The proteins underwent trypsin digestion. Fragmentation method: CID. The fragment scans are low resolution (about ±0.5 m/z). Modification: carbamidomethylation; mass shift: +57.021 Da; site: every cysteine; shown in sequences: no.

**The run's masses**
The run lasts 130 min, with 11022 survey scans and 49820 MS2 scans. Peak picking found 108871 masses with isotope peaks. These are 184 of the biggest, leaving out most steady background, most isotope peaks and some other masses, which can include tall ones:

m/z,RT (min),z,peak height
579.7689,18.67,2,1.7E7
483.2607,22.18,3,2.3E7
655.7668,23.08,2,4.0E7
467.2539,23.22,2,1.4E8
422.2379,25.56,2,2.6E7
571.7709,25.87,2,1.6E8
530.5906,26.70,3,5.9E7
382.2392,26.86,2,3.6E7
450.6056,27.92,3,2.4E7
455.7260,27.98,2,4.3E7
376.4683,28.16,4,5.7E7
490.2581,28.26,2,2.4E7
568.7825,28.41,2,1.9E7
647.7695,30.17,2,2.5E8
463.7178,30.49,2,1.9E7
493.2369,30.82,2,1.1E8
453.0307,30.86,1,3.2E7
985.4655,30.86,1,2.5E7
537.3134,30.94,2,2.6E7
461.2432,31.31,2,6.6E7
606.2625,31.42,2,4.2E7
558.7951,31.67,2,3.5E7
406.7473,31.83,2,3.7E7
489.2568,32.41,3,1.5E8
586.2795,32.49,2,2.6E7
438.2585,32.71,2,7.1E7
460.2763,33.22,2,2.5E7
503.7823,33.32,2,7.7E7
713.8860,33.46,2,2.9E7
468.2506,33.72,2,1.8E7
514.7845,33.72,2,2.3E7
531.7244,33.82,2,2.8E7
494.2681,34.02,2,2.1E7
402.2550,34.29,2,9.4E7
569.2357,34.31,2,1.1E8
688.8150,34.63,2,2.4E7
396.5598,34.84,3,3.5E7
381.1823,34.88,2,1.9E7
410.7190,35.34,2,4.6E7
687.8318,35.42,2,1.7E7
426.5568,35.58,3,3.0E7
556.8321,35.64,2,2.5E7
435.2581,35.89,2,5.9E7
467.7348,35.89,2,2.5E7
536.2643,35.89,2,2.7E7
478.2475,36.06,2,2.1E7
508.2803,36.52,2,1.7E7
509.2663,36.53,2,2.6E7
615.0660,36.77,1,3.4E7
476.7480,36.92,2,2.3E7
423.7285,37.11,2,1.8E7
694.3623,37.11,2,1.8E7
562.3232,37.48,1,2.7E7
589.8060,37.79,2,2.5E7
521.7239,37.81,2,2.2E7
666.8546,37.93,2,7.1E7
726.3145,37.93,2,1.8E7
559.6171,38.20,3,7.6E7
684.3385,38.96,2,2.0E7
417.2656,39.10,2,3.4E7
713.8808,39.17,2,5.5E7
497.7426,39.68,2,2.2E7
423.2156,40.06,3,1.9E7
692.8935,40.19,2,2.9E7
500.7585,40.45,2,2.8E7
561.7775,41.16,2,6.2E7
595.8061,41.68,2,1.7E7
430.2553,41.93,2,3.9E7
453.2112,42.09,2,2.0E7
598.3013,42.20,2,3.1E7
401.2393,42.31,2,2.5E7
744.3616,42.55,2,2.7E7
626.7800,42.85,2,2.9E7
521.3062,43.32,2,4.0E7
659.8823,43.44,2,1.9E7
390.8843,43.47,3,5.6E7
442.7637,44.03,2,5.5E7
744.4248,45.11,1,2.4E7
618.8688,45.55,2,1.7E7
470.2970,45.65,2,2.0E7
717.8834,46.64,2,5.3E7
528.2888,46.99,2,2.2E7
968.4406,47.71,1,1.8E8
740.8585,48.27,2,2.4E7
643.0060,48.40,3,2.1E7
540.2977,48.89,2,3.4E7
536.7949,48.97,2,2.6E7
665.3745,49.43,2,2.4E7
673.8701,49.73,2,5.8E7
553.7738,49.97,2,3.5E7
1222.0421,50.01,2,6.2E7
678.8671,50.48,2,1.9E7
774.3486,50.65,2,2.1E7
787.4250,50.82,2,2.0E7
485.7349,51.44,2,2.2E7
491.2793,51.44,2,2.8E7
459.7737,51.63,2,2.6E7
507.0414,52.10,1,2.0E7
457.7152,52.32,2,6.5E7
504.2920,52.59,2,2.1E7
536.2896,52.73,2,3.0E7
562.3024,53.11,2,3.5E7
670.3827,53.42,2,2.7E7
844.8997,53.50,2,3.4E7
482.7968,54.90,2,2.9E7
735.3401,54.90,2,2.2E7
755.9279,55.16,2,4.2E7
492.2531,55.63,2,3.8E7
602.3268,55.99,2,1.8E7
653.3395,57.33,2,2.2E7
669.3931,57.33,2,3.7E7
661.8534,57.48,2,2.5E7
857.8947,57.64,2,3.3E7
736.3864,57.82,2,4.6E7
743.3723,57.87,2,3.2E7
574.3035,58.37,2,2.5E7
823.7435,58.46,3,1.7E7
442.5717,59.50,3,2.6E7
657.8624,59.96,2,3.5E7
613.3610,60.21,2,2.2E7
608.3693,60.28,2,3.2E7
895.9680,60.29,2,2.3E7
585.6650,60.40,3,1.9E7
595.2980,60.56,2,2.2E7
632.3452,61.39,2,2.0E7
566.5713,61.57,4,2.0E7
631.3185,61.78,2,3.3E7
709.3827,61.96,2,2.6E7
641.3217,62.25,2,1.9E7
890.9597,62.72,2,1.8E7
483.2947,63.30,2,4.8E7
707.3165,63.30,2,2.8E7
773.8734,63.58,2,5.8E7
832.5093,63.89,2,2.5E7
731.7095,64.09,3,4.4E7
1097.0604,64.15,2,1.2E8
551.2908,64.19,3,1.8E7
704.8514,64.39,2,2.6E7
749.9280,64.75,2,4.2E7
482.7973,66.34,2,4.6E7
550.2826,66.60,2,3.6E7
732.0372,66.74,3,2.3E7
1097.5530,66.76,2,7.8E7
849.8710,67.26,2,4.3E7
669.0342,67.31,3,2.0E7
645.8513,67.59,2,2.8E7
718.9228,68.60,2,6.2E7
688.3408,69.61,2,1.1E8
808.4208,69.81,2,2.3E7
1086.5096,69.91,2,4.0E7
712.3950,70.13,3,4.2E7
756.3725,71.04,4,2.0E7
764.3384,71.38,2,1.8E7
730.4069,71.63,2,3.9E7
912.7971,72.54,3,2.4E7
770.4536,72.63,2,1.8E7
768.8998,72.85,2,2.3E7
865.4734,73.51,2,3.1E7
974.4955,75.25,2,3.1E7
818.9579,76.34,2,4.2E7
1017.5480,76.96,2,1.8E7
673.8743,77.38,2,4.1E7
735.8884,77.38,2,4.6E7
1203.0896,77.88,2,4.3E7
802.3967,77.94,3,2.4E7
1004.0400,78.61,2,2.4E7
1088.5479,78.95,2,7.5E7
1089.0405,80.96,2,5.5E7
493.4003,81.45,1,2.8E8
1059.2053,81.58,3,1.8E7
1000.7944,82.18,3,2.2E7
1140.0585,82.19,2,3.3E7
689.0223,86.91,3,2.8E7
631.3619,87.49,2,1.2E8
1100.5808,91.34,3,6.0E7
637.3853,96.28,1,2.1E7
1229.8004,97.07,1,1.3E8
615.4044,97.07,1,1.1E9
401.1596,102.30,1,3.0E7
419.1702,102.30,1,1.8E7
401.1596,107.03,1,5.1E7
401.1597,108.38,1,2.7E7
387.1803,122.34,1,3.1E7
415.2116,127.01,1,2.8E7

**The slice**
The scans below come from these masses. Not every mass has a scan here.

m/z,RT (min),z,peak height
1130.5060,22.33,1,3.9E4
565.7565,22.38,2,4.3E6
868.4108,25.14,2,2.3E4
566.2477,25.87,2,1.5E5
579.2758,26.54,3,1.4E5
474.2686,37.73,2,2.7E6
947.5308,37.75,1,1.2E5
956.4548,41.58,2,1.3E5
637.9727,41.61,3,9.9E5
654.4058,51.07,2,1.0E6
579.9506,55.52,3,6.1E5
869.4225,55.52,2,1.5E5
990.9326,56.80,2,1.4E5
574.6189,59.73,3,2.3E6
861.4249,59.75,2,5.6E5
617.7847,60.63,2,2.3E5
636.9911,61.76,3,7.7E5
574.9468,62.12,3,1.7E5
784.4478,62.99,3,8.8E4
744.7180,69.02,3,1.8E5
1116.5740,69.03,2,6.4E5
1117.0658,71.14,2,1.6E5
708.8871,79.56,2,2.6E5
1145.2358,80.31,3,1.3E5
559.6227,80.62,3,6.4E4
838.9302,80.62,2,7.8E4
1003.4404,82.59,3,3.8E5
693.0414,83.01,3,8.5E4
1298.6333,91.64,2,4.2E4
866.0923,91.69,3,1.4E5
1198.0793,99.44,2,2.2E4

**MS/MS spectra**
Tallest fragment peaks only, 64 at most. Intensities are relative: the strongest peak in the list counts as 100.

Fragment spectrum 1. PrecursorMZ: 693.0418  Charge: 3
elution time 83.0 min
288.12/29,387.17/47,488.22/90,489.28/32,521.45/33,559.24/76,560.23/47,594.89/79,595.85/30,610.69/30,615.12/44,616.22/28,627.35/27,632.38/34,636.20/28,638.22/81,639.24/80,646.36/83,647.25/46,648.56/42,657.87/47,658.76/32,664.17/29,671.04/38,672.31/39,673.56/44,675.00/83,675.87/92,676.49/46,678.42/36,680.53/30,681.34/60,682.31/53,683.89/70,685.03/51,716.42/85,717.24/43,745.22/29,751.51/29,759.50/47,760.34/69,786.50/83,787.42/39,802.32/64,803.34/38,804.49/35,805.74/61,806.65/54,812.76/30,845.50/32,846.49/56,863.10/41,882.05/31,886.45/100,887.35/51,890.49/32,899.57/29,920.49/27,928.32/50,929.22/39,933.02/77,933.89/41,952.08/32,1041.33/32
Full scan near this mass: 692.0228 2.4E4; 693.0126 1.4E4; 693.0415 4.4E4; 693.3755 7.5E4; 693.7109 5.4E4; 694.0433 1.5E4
Best match: IMQQEGVAALFSGVSATVLR (confident)
Annotated peaks:
- y2, 288.12
- y3, 387.17
- y4, 488.22
- y5, 559.24
- y7, 745.22
- y8, 802.32
- y12^2+, 610.69
- b9, 928.32
- b10, 1041.33
- b10^2+, 521.45
- b11^2+, 594.89
- b12^2+, 638.22
- b14^2+, 716.42
- b19^2+, 952.08
- y6 or y13^2+, 646.36
- y4 isotope, 489.28
- y8 isotope, 803.34

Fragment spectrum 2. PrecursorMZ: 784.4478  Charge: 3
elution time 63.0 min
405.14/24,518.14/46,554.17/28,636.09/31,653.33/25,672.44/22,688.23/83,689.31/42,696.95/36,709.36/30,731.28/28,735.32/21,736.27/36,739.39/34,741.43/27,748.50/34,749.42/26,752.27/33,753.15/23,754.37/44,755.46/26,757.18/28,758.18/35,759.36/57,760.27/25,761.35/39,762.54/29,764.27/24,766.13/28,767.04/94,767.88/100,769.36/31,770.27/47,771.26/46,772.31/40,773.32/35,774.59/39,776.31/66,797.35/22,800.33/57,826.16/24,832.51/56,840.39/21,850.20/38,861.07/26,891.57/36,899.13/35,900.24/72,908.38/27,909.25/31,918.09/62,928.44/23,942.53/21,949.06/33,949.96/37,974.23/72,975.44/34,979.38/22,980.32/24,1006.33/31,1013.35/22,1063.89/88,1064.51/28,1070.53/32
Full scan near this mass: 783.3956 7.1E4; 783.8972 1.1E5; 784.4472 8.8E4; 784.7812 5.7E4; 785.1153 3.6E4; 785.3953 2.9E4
Best match: NVGALVVVKPGEQTSIAGIITER (confident)
Annotated peaks:
- y3, 405.14
- y4, 518.14
- y6, 688.23
- y7, 759.36
- y14^2+, 736.27
- y15^2+, 800.33
- y16^2+, 850.20
- y18^2+, 949.06
- b6, 554.17
- b7, 653.33
- b8, 752.27
- b14^2+, 696.95
- b16^2+, 797.35
- b17^2+, 832.51
- b18^2+, 861.07
- b20^2+, 974.23
- b8-NH3, 735.32
- b15-H2O^2+, 731.28
- b19-H2O^2+, 908.38
- y6 isotope, 689.31
- y7 isotope, 760.27

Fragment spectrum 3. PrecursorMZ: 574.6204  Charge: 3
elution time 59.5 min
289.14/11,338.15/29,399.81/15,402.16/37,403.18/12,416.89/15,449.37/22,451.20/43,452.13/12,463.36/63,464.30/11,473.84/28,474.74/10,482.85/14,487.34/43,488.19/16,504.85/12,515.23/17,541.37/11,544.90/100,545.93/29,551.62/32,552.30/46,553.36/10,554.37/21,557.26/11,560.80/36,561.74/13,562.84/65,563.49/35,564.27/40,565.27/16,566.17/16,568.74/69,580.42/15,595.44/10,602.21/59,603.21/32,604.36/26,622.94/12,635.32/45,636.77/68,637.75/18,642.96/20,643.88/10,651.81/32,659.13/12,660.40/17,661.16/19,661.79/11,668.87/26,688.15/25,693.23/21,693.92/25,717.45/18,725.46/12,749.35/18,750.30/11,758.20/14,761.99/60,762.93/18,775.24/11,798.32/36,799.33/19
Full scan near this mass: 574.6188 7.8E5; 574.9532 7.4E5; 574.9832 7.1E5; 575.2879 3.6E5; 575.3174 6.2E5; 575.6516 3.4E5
Best match: HMEGFGVNTFSLINR (confident)
Annotated peaks:
- y2, 289.14
- y3, 402.16
- y4, 515.23
- y6, 749.35
- y8^2+, 482.85
- b6, 659.13
- b7, 758.20
- b9^2+, 487.34
- b13^2+, 717.45
- y10^2+ or b10^2+, 560.80
- y5 or b5, 602.21
- prec-H2O^3+, 568.74
- y3 isotope, 403.18
- y6 isotope, 750.30

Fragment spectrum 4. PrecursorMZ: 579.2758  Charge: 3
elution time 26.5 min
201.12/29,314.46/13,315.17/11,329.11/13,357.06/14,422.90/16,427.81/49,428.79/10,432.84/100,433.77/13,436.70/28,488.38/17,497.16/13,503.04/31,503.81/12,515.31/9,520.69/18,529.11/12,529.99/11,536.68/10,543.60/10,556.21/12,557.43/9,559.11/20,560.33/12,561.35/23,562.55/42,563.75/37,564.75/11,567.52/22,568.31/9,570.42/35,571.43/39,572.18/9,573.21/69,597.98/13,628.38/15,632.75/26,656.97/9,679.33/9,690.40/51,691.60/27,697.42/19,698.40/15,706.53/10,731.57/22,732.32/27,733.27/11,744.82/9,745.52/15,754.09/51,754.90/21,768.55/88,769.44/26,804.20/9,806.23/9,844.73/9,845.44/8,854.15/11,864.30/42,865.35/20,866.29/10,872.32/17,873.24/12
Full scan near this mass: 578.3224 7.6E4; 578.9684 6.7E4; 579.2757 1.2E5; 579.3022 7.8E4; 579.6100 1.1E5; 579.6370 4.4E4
Best match: AEGVN[Deamidated]KNSAPEFQDTK (tentative) or AEGVNKN[Deamidated]SAPEFQDTK (doubtful)
These differ only in where the modification sits.
Annotated peaks for the leading candidate:
- y7, 864.30
- y7^2+, 432.84
- y11^2+, 632.75
- y12^2+, 690.40
- y14^2+, 768.55
- b2, 201.12
- b4, 357.06
- b9, 872.32
- b9^2+, 436.70
- b14^2+, 744.82
- b9-H2O^2+, 427.81
- prec-H2O^3+, 573.21
- y7 isotope, 865.35

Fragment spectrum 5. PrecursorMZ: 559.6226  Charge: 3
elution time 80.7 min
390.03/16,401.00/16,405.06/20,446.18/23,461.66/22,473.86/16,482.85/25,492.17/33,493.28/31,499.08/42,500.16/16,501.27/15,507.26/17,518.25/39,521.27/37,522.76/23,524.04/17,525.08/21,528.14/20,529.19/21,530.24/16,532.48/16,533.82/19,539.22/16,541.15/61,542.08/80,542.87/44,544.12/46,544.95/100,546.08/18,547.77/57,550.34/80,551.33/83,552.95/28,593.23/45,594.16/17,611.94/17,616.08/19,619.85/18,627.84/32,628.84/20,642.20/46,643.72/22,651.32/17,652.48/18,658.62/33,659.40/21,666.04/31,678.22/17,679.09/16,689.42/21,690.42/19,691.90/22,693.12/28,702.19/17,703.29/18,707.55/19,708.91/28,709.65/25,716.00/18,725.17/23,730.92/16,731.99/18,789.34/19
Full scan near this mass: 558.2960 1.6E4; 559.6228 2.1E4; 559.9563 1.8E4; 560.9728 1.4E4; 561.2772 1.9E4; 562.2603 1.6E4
Best match: TDQLALAEELTSMVR (fairly confident)
Annotated peaks:
- y3, 405.06
- y4, 492.17
- y5, 593.23
- y8^2+, 482.85
- y9^2+, 518.25
- y13^2+, 730.92
- b5, 529.19
- b6, 642.20
- y5 isotope, 594.16

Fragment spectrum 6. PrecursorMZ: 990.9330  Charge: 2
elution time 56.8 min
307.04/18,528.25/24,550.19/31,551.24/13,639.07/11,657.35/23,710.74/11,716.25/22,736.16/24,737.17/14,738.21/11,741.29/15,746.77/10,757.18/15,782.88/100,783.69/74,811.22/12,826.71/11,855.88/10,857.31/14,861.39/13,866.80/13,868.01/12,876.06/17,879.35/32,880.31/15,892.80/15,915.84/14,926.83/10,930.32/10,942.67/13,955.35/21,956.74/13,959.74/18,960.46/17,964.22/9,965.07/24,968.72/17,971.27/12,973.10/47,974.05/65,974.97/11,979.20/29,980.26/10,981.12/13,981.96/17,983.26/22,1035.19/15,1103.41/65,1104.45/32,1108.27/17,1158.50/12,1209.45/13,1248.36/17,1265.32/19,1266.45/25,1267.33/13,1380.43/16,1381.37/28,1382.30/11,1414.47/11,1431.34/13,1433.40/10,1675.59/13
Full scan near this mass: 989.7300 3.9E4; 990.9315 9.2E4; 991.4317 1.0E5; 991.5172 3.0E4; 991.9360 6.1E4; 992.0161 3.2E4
Best match: MVQELDGTQNEWGWCK (leaning)
Annotated peaks:
- y2, 307.04
- y4, 550.19
- y5, 736.16
- y7, 979.20
- y10, 1265.32
- y11, 1380.43
- y14^2+, 876.06
- b6, 716.25
- b12, 1431.34
- y10-NH3, 1248.36
- b8-NH3, 857.31
- b12-NH3, 1414.47
- prec-H2O^2+, 981.96
- y4 isotope, 551.24
- y5 isotope, 737.17
- y7 isotope, 980.26

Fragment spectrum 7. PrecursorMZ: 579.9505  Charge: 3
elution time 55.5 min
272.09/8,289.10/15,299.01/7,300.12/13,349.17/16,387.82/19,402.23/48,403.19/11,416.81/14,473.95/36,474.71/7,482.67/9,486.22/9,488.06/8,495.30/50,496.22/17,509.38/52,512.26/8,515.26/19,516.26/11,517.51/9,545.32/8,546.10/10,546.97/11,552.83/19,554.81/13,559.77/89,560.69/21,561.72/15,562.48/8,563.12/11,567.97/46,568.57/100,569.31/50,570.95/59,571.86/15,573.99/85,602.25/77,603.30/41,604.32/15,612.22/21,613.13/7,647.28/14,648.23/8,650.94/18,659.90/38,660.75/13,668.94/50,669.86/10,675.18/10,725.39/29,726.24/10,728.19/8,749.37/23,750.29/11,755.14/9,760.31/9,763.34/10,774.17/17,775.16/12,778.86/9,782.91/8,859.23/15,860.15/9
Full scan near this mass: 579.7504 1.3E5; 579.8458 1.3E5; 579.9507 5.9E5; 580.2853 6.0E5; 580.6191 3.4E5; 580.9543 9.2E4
Compared with scan 3, the neutral mass is about 15.99 Da heavier. Shared peaks include that scan's y2, y3, y4, y6 and y8^2+. Moved by the same mass, divided by the ion's charge: scan 3's b6 to 675.18, b7 to 774.17, b9^2+ to 495.30, b13^2+ to 725.39.
Best match: HM[Oxidation]EGFGVNTFSLINR (confident)
Annotated peaks:
- y2, 289.10
- y3, 402.23
- y4, 515.26
- y5, 602.25
- y6, 749.37
- y8^2+, 482.67
- b6, 675.18
- b7, 774.17
- b7^2+, 387.82
- b9^2+, 495.30
- b10^2+, 568.57
- b11^2+, 612.22
- b12^2+, 668.94
- b13^2+, 725.39
- y2-NH3, 272.09
- b10-H2O^2+, 559.77
- b12-H2O^2+, 659.90
- prec-H2O^3+, 573.99
- y3 isotope, 403.19
- y5 isotope, 603.30
- y6 isotope, 750.29

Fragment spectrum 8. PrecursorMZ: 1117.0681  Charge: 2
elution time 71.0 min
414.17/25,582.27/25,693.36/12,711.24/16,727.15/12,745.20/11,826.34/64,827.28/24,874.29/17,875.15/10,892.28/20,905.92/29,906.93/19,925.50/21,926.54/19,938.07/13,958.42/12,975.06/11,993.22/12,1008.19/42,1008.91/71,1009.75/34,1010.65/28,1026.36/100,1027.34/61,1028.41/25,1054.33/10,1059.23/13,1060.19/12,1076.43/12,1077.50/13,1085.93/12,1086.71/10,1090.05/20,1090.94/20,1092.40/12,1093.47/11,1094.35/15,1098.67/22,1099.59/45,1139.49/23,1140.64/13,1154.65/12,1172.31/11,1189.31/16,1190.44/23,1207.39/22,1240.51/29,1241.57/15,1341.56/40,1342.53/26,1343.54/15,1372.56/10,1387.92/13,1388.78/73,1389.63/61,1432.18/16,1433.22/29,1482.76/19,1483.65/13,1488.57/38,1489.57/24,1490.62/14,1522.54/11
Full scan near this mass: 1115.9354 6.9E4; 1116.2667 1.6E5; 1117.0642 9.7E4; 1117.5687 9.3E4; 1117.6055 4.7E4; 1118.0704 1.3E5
Best match: VDTNSN[Deamidated]LFTTITVDEPAPGLK (tentative) or VDTN[Deamidated]SNLFTTITVDEPAPGLK (tentative)
These differ only in where the modification sits.
Annotated peaks for the leading candidate:
- y4, 414.17
- y6, 582.27
- y7, 711.24
- y8, 826.34
- y9, 925.50
- y10, 1026.36
- y11, 1139.49
- y12, 1240.51
- y13, 1341.56
- y14, 1488.57
- b7, 745.20
- b8, 892.28
- b9, 993.22
- b10, 1094.35
- b11, 1207.39
- b14, 1522.54
- b7-H2O, 727.15
- b8-H2O, 874.29
- b10-H2O, 1076.43
- b11-NH3, 1190.44
- y8 isotope, 827.28
- y10 isotope, 1027.34
- y11 isotope, 1140.64
- y12 isotope, 1241.57
- y13 isotope, 1342.53
- y14 isotope, 1489.57

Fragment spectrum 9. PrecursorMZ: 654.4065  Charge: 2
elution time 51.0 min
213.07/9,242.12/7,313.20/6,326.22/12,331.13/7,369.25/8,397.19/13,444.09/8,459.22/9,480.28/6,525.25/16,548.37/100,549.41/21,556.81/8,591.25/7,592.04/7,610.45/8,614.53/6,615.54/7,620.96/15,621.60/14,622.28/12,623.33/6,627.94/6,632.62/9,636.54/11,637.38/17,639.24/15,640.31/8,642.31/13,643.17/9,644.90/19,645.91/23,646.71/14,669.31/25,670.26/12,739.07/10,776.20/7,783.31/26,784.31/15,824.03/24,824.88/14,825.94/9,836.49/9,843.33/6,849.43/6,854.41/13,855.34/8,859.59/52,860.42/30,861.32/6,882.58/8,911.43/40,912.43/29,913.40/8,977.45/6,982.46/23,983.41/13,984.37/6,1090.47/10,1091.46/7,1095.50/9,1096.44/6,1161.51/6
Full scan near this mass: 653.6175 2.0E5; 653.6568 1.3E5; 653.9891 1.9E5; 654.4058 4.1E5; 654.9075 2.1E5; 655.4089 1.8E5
Best match: IVLAGANPIQIAK (confident)
Annotated peaks:
- y3, 331.13
- y4, 459.22
- y6, 669.31
- y7, 783.31
- y8, 854.41
- y9, 911.43
- y10, 982.46
- y11, 1095.50
- y11^2+, 548.37
- b2, 213.07
- b3, 326.22
- b4, 397.19
- b6, 525.25
- b7, 639.24
- b9, 849.43
- b10, 977.45
- b11, 1090.47
- b12, 1161.51
- y3-H2O, 313.20
- b7-NH3, 622.28
- a4, 369.25
- b7-NH3 isotope, 623.33
- b7 isotope, 640.31
- y6 isotope, 670.26
- y7 isotope, 784.31
- y8 isotope, 855.34
- y9 isotope, 912.43
- y10 isotope, 983.41
- b11 isotope, 1091.46
- y11 isotope, 1096.44

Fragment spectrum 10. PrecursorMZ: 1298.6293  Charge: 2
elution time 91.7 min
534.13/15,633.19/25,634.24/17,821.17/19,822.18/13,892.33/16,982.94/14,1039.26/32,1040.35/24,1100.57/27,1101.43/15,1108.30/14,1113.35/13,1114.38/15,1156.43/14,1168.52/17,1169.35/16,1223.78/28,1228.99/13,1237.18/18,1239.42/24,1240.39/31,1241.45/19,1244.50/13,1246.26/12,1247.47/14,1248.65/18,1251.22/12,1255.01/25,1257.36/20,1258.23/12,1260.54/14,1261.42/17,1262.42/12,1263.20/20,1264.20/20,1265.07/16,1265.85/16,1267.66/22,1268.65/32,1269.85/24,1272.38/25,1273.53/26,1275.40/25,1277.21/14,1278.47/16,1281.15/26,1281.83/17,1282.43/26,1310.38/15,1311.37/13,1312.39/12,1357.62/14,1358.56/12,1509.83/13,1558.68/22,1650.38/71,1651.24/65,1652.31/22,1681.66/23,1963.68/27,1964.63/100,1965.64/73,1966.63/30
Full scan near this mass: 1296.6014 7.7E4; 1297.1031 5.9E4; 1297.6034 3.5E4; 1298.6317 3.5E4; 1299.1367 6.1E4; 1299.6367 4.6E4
Best match: VYAEAVPSVLDAAAAEFAGTEDMIR (fairly confident)
Annotated peaks:
- y7, 821.17
- y8, 892.33
- y9, 1039.26
- y10, 1168.52
- y11, 1239.42
- y12, 1310.38
- y19, 1963.68
- b6, 633.19
- b14, 1357.62
- b13-H2O, 1268.65
- y4 or b5, 534.13
- y9 isotope, 1040.35
- b13-H2O isotope, 1269.85
- y12 isotope, 1311.37
- b14 isotope, 1358.56

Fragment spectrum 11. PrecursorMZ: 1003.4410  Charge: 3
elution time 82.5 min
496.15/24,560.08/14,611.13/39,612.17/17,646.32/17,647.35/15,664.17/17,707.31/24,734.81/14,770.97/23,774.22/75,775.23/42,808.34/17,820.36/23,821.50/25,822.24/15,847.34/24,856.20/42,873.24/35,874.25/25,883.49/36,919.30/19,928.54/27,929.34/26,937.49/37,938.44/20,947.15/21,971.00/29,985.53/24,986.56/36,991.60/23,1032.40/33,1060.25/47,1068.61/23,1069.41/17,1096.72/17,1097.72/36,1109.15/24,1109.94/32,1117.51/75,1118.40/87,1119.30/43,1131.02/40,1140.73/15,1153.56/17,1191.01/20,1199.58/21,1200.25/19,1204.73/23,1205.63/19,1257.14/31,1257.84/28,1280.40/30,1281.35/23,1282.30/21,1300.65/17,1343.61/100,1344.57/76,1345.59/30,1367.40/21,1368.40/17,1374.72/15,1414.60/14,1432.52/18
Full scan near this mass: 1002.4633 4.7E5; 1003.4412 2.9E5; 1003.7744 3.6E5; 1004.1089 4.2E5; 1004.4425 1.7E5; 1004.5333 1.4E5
Best match: MNELLSEEGKDFFTSYDEVYDSFDK (confident)
Annotated peaks:
- y4, 496.15
- y5, 611.13
- y6, 774.22
- y7, 873.24
- y10, 1280.40
- y11, 1367.40
- y12^2+, 734.81
- y13^2+, 808.34
- y17^2+, 1032.40
- y20^2+, 1204.73
- b13^2+, 770.97
- b14^2+, 821.50
- b18^2+, 1068.61
- b19^2+, 1118.40
- b20^2+, 1199.58
- b21^2+, 1257.14
- b22^2+, 1300.65
- b16-H2O^2+, 937.49
- y5 isotope, 612.17
- y6 isotope, 775.23
- y7 isotope, 874.25
- y10 isotope, 1281.35
- y11 isotope, 1368.40

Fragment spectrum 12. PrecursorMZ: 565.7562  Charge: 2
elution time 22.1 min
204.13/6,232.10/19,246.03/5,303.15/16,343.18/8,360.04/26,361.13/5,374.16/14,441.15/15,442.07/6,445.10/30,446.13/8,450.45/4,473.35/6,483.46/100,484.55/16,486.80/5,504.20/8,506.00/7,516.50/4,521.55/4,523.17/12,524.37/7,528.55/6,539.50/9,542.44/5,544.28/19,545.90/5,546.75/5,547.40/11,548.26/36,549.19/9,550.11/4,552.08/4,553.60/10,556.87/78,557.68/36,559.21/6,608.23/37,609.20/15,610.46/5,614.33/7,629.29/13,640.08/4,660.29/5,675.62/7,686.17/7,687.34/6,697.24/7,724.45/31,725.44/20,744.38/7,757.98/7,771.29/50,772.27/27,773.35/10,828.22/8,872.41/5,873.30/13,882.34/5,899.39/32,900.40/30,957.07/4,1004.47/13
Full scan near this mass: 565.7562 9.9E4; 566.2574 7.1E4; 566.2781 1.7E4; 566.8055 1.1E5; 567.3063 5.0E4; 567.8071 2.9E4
Best match: CAQYYAAGAR (confident)
Annotated peaks:
- y2, 246.03
- y3, 303.15
- y4, 374.16
- y5, 445.10
- y6, 608.23
- y7, 771.29
- y8, 899.39
- b2, 232.10
- b3, 360.04
- b4, 523.17
- b5, 686.17
- b7, 828.22
- y8-NH3, 882.34
- b3-NH3, 343.18
- a2, 204.13
- prec-H2O^2+, 556.87
- b3 isotope, 361.13
- y5 isotope, 446.13
- y6 isotope, 609.20
- y7 isotope, 772.27

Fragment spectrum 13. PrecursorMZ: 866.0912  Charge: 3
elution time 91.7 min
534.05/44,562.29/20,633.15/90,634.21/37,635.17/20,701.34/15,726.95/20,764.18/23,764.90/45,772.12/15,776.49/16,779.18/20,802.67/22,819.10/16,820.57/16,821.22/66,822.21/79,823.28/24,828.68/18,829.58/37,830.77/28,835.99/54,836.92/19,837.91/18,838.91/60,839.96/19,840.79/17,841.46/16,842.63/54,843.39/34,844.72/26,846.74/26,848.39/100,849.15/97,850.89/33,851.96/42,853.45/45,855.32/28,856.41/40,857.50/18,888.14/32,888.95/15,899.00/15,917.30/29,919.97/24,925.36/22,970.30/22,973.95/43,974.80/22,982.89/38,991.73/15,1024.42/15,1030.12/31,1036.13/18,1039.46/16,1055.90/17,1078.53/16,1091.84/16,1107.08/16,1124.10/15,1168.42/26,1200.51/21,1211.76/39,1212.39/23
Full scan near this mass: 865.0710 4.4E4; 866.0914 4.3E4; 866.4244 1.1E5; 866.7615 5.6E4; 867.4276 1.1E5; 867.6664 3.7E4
Same neutral mass as scan 10, at another charge and at about the same time. Recurring here: that scan's b6, y7, y9 and y10.
Best match: VYAEAVPSVLDAAAAEFAGTEDMIR (fairly confident)
Annotated peaks:
- y6, 764.18
- y7, 821.22
- y9, 1039.46
- y10, 1168.42
- y14^2+, 726.95
- y19^2+, 982.89
- b6, 633.15
- b16^2+, 779.18
- b18^2+, 888.14
- b24^2+, 1211.76
- y4 or b5, 534.05
- b6 isotope, 634.21

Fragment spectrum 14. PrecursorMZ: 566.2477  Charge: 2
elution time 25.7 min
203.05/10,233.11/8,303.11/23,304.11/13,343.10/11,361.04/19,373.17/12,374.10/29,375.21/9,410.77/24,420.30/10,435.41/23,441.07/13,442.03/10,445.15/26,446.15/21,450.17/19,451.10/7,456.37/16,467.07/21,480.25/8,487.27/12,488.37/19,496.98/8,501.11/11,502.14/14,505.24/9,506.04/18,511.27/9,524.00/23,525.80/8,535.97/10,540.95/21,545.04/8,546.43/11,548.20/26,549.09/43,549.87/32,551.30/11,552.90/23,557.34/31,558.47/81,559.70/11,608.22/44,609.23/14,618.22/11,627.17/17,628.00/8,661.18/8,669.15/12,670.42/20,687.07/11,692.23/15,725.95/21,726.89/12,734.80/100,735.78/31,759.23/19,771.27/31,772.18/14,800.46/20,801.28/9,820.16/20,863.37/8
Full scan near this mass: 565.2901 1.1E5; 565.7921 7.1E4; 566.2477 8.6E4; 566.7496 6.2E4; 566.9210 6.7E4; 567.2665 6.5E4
Against scan 12, the neutral mass is about 0.98 Da heavier. Shared peaks include that scan's y3, y4, y5, y6 and y7.
Best match: CAQ[Deamidated]YYAAGAR (fairly confident)
Annotated peaks:
- y3, 303.11
- y4, 374.10
- y5, 445.15
- y6, 608.22
- y7, 771.27
- b3, 361.04
- b4, 524.00
- b5, 687.07
- b3-H2O, 343.10
- b4-H2O, 506.04
- b5-H2O, 669.15
- prec-H2O^2+, 557.34
- y4 isotope, 375.21
- y6 isotope, 609.23
- y7 isotope, 772.18

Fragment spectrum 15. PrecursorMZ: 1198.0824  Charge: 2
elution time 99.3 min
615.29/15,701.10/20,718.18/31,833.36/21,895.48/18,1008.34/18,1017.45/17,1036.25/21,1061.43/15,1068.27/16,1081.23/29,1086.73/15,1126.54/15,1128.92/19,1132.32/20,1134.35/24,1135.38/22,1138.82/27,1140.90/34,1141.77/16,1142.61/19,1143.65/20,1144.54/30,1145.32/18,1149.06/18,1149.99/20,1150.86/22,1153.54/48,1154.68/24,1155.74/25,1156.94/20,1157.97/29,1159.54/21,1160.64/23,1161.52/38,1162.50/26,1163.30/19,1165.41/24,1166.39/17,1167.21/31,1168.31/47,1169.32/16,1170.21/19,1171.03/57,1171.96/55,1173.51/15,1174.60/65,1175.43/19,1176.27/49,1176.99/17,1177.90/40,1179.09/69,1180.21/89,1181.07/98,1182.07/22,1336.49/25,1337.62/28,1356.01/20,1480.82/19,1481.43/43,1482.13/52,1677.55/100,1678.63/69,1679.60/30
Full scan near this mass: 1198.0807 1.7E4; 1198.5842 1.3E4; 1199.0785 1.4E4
Best match: DVFNELPDEFGAEVNQLMSIK (doubtful) or DVFNELPDEFGAEVNQLMSLK (doubtful)
Mass alone cannot separate the I and L versions.
Annotated peaks for the leading candidate:
- y7, 833.36
- y9, 1061.43
- y12, 1336.49
- y15, 1677.55
- y18^2+, 1017.45
- y20^2+, 1140.90
- b6, 718.18
- y15 isotope, 1678.63

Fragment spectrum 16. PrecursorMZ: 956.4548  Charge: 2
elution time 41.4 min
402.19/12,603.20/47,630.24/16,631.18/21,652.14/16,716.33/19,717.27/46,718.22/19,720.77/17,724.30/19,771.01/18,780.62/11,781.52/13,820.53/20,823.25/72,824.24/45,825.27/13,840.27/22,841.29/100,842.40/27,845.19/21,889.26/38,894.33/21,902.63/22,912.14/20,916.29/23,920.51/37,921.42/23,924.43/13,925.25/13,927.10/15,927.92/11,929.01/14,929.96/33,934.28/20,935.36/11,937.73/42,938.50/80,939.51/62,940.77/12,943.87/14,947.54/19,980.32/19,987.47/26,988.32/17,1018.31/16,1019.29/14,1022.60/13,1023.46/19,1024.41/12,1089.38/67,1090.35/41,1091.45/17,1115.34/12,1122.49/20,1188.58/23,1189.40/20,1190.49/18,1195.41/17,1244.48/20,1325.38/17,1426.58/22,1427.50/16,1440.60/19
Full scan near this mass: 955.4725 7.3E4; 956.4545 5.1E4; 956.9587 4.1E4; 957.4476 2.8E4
Best match: TGDVITHVAEGDAEDINR (fairly confident)
Annotated peaks:
- y3, 402.19
- y6, 717.27
- y8, 889.26
- y9, 1018.31
- y10, 1089.38
- y11, 1188.58
- y12, 1325.38
- y13, 1426.58
- b7, 724.30
- b8, 823.25
- b9, 894.33
- b10, 1023.46
- b12, 1195.41
- prec-H2O^2+, 947.54
- y6 isotope, 718.22
- b8 isotope, 824.24
- b10 isotope, 1024.41
- y10 isotope, 1090.35
- y11 isotope, 1189.40
- y13 isotope, 1427.50

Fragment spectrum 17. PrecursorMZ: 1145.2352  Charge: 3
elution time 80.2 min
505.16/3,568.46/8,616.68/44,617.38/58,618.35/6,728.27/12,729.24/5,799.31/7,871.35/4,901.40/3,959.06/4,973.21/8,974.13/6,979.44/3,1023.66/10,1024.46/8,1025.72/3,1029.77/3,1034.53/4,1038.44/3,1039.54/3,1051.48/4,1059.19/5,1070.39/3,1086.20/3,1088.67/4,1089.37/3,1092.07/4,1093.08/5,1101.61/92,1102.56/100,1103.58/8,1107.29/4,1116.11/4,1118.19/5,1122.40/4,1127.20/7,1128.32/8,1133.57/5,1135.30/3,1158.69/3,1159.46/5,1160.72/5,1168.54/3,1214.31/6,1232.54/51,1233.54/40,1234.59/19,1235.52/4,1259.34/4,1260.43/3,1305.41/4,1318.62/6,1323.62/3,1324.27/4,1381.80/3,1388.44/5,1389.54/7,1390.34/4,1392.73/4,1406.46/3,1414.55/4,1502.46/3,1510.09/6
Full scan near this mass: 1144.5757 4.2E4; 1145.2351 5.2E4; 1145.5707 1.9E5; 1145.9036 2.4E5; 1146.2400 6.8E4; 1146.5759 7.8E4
Best match: GYPVWADPNCVEPFLNENVPPPAAAPSIVNAK (fairly confident)
Annotated peaks:
- y7, 728.27
- y8, 799.31
- y11, 1038.44
- y12^2+, 568.46
- y13, 1232.54
- y13^2+, 616.68
- y18^2+, 901.40
- y20^2+, 1023.66
- b11, 1259.34
- b12, 1388.44
- b19^2+, 1101.61
- y22-H2O^2+, 1128.32
- y7 isotope, 729.24
- y13 isotope, 1233.54
- b11 isotope, 1260.43

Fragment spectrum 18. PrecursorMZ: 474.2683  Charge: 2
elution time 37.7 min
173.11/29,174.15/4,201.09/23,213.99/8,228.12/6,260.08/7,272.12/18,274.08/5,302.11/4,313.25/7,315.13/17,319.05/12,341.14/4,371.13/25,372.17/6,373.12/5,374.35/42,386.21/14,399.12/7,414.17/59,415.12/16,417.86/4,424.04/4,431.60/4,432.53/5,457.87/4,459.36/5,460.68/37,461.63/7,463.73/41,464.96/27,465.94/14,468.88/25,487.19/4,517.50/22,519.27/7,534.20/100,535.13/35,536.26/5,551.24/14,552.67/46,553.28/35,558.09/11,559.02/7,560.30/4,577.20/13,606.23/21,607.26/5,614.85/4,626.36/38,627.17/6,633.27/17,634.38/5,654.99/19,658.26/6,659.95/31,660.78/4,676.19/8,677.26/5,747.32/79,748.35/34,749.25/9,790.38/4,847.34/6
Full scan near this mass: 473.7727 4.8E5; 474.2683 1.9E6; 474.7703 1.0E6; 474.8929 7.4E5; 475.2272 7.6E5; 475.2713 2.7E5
Best match: SINVYVPR (confident)
Annotated peaks:
- y2, 272.12
- y3, 371.13
- y4, 534.20
- y5, 633.27
- y6, 747.32
- y6^2+, 374.35
- b2, 201.09
- b3, 315.13
- b4, 414.17
- b5, 577.20
- b6, 676.19
- b5-NH3, 560.30
- b6-H2O, 658.26
- a2, 173.11
- a4, 386.21
- y3 isotope, 372.17
- b4 isotope, 415.12
- y4 isotope, 535.13
- y5 isotope, 634.38
- b6 isotope, 677.26
- y6 isotope, 748.35

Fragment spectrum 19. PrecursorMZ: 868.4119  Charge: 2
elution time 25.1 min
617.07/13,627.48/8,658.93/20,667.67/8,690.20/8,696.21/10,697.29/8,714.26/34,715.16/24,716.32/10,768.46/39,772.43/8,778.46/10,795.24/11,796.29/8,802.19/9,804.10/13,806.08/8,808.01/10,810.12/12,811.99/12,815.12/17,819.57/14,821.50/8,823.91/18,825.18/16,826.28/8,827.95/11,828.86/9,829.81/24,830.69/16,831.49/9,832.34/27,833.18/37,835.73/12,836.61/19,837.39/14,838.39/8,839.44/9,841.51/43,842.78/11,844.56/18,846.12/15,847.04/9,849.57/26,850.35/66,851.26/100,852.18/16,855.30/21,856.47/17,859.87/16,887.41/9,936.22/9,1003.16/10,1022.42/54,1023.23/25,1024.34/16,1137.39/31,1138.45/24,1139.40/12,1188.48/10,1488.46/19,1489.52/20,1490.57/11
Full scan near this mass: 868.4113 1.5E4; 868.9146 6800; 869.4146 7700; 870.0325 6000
Best match: AEGVNKN[Deamidated]SAPEFQDTK (tentative)
Annotated peaks:
- y9, 1022.42
- y10, 1137.39
- y12^2+, 690.20
- y14^2+, 768.46
- y15^2+, 833.18
- b7, 714.26
- b14, 1488.46
- b7-H2O, 696.21
- b9-NH3, 855.30
- y9 isotope, 1023.23
- y10 isotope, 1138.45
- b14 isotope, 1489.52

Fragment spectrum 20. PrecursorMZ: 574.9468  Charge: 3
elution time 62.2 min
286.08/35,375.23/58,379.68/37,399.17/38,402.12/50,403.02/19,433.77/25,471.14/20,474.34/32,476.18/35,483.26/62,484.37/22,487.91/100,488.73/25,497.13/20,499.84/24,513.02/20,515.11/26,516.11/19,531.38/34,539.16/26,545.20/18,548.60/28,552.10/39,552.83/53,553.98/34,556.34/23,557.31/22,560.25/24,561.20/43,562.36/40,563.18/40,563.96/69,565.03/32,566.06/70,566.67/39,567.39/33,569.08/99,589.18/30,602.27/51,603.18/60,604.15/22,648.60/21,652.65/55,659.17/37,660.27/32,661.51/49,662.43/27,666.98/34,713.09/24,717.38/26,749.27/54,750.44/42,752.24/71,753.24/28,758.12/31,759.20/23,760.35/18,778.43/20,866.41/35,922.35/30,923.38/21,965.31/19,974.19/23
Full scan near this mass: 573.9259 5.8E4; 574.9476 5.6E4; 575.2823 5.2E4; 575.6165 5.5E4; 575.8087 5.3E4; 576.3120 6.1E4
Compared with scan 3, this peptide measures about 0.98 Da heavier. Recurring here: that scan's b6, y3, y4, y6 and y8^2+.
Best match: HMEGFGVN[Deamidated]TFSLINR (leaning) or HMEGFGVNTFSLIN[Deamidated]R (doubtful)
These differ only in where the modification sits.
Annotated peaks for the leading candidate:
- y3, 402.12
- y4, 515.11
- y5, 602.27
- y6, 749.27
- y8, 965.31
- y8^2+, 483.26
- b6, 659.17
- b7^2+, 379.68
- b9, 974.19
- b9^2+, 487.91
- b12^2+, 661.51
- y10^2+ or b10^2+, 561.20
- prec-H2O^3+, 569.08
- y3 isotope, 403.02

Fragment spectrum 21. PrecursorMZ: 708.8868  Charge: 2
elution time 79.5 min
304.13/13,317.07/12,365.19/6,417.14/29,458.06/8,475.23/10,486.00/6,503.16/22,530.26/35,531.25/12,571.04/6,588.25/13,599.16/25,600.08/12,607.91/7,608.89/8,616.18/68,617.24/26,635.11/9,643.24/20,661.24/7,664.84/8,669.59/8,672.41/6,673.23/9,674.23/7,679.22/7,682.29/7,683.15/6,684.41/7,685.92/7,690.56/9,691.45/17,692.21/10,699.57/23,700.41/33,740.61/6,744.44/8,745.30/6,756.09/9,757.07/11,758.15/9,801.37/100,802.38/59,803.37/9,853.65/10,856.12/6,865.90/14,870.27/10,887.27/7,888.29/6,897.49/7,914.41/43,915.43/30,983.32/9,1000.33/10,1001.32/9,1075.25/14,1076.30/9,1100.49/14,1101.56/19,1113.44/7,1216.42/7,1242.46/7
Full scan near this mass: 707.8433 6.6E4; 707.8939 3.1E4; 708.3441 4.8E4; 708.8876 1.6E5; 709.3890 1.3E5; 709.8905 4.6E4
Best match: ANMWLGTLLLER (tentative) or ANMWLGTLLIER (tentative)
Mass alone cannot separate the I and L versions.
Annotated peaks for the leading candidate:
- y2, 304.13
- y3, 417.14
- y4, 530.26
- y5, 643.24
- y6, 744.44
- y7, 801.37
- y8, 914.41
- y9, 1100.49
- b3, 317.07
- b4, 503.16
- b5, 616.18
- b6, 673.23
- b8, 887.27
- b9, 1000.33
- b10, 1113.44
- b11, 1242.46
- y8-NH3, 897.49
- b4-NH3, 486.00
- b5-NH3, 599.16
- b8-NH3, 870.27
- b9-NH3, 983.32
- a5, 588.25
- y4 isotope, 531.25
- b5-NH3 isotope, 600.08
- b5 isotope, 617.24
- y7 isotope, 802.38
- y8 isotope, 915.43

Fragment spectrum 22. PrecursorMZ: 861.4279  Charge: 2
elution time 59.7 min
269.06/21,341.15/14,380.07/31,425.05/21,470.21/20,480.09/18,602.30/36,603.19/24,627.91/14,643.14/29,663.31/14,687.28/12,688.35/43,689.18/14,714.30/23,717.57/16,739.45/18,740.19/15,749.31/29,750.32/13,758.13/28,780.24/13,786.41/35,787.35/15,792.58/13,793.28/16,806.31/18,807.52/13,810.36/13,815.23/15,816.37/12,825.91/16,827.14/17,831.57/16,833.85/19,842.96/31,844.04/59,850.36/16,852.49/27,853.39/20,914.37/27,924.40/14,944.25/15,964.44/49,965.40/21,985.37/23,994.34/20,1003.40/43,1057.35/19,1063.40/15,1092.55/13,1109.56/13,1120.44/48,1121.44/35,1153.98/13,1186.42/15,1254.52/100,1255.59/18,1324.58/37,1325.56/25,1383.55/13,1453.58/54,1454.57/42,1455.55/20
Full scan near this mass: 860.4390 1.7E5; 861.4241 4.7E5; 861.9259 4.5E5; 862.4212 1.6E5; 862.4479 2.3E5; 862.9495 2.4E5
Against scan 7, the neutral mass is about 15.99 Da lighter. The peaks in common include scan 7's y5 and y6. Moved by the same mass: that scan's b7 to 758.13.
Best match: HMEGFGVNTFSLINR (confident)
Annotated peaks:
- y5, 602.30
- y6, 749.31
- y7, 850.36
- y8, 964.44
- y9, 1063.40
- y12, 1324.58
- y13, 1453.58
- b2, 269.06
- b7, 758.13
- b3-H2O, 380.07
- b7-H2O, 740.19
- y10 or b10, 1120.44
- prec-H2O^2+, 852.49
- y6 isotope, 750.32
- y8 isotope, 965.40
- y12 isotope, 1325.56
- y13 isotope, 1454.57

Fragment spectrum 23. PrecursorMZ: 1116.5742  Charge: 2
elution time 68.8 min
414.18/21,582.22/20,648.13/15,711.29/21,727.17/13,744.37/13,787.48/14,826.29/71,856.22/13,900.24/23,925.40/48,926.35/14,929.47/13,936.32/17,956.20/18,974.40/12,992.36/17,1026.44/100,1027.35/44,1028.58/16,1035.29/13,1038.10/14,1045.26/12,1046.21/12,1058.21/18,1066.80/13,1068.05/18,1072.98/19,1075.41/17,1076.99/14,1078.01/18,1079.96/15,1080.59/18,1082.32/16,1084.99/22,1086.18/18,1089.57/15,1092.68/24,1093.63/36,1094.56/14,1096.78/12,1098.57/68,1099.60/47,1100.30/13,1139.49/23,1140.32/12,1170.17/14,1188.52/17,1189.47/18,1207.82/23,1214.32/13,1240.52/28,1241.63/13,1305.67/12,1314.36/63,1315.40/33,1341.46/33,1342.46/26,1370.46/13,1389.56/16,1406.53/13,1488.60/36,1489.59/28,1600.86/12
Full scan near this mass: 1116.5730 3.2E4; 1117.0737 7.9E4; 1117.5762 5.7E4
Best match: VDTNSNLFTTITVDEPAPGLK (confident)
Annotated peaks:
- y4, 414.18
- y6, 582.22
- y7, 711.29
- y8, 826.29
- y9, 925.40
- y10, 1026.44
- y11, 1139.49
- y12, 1240.52
- y13, 1341.46
- y14, 1488.60
- b7, 744.37
- b9, 992.36
- b13, 1406.53
- b7-NH3, 727.17
- b9-H2O, 974.40
- b10-H2O, 1075.41
- b11-H2O, 1188.52
- b11-NH3, 1189.47
- b13-NH3, 1389.56
- y9 isotope, 926.35
- y10 isotope, 1027.35
- y11 isotope, 1140.32
- y12 isotope, 1241.63
- y13 isotope, 1342.46
- y14 isotope, 1489.59

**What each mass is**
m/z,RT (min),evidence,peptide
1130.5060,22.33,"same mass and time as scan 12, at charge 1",CAQYYAAGAR
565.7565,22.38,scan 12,CAQYYAAGAR
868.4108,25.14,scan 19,AEGVNKN[Deamidated]SAPEFQDTK (only a guess)
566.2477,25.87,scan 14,CAQ[Deamidated]YYAAGAR
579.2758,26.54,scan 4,AEGVN[Deamidated]KNSAPEFQDTK (uncertain)
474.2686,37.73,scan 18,SINVYVPR
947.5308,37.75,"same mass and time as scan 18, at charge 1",SINVYVPR
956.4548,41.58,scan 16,TGDVITHVAEGDAEDINR
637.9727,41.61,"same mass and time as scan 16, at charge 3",TGDVITHVAEGDAEDINR
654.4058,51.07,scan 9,IVLAGANPIQIAK
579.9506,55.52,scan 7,HM[Oxidation]EGFGVNTFSLINR
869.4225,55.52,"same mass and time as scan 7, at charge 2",HM[Oxidation]EGFGVNTFSLINR
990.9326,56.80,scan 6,MVQELDGTQNEWGWCK (uncertain)
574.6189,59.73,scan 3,HMEGFGVNTFSLINR
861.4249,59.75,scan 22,HMEGFGVNTFSLINR
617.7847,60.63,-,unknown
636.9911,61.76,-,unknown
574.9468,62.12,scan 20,HMEGFGVN[Deamidated]TFSLINR (site uncertain)
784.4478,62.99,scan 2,NVGALVVVKPGEQTSIAGIITER
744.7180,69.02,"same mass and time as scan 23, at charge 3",VDTNSNLFTTITVDEPAPGLK
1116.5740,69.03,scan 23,VDTNSNLFTTITVDEPAPGLK
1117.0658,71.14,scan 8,VDTNSN[Deamidated]LFTTITVDEPAPGLK (site uncertain)
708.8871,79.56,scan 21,ANMWLGTLLLER (I or L uncertain)
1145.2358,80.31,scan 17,GYPVWADPNCVEPFLNENVPPPAAAPSIVNAK
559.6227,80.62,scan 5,TDQLALAEELTSMVR
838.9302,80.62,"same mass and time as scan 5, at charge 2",TDQLALAEELTSMVR
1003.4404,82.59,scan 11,MNELLSEEGKDFFTSYDEVYDSFDK
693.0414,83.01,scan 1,IMQQEGVAALFSGVSATVLR
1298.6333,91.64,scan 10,VYAEAVPSVLDAAAAEFAGTEDMIR
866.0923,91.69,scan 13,VYAEAVPSVLDAAAAEFAGTEDMIR
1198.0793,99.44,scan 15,DVFNELPDEFGAEVNQLMSIK (only a guess)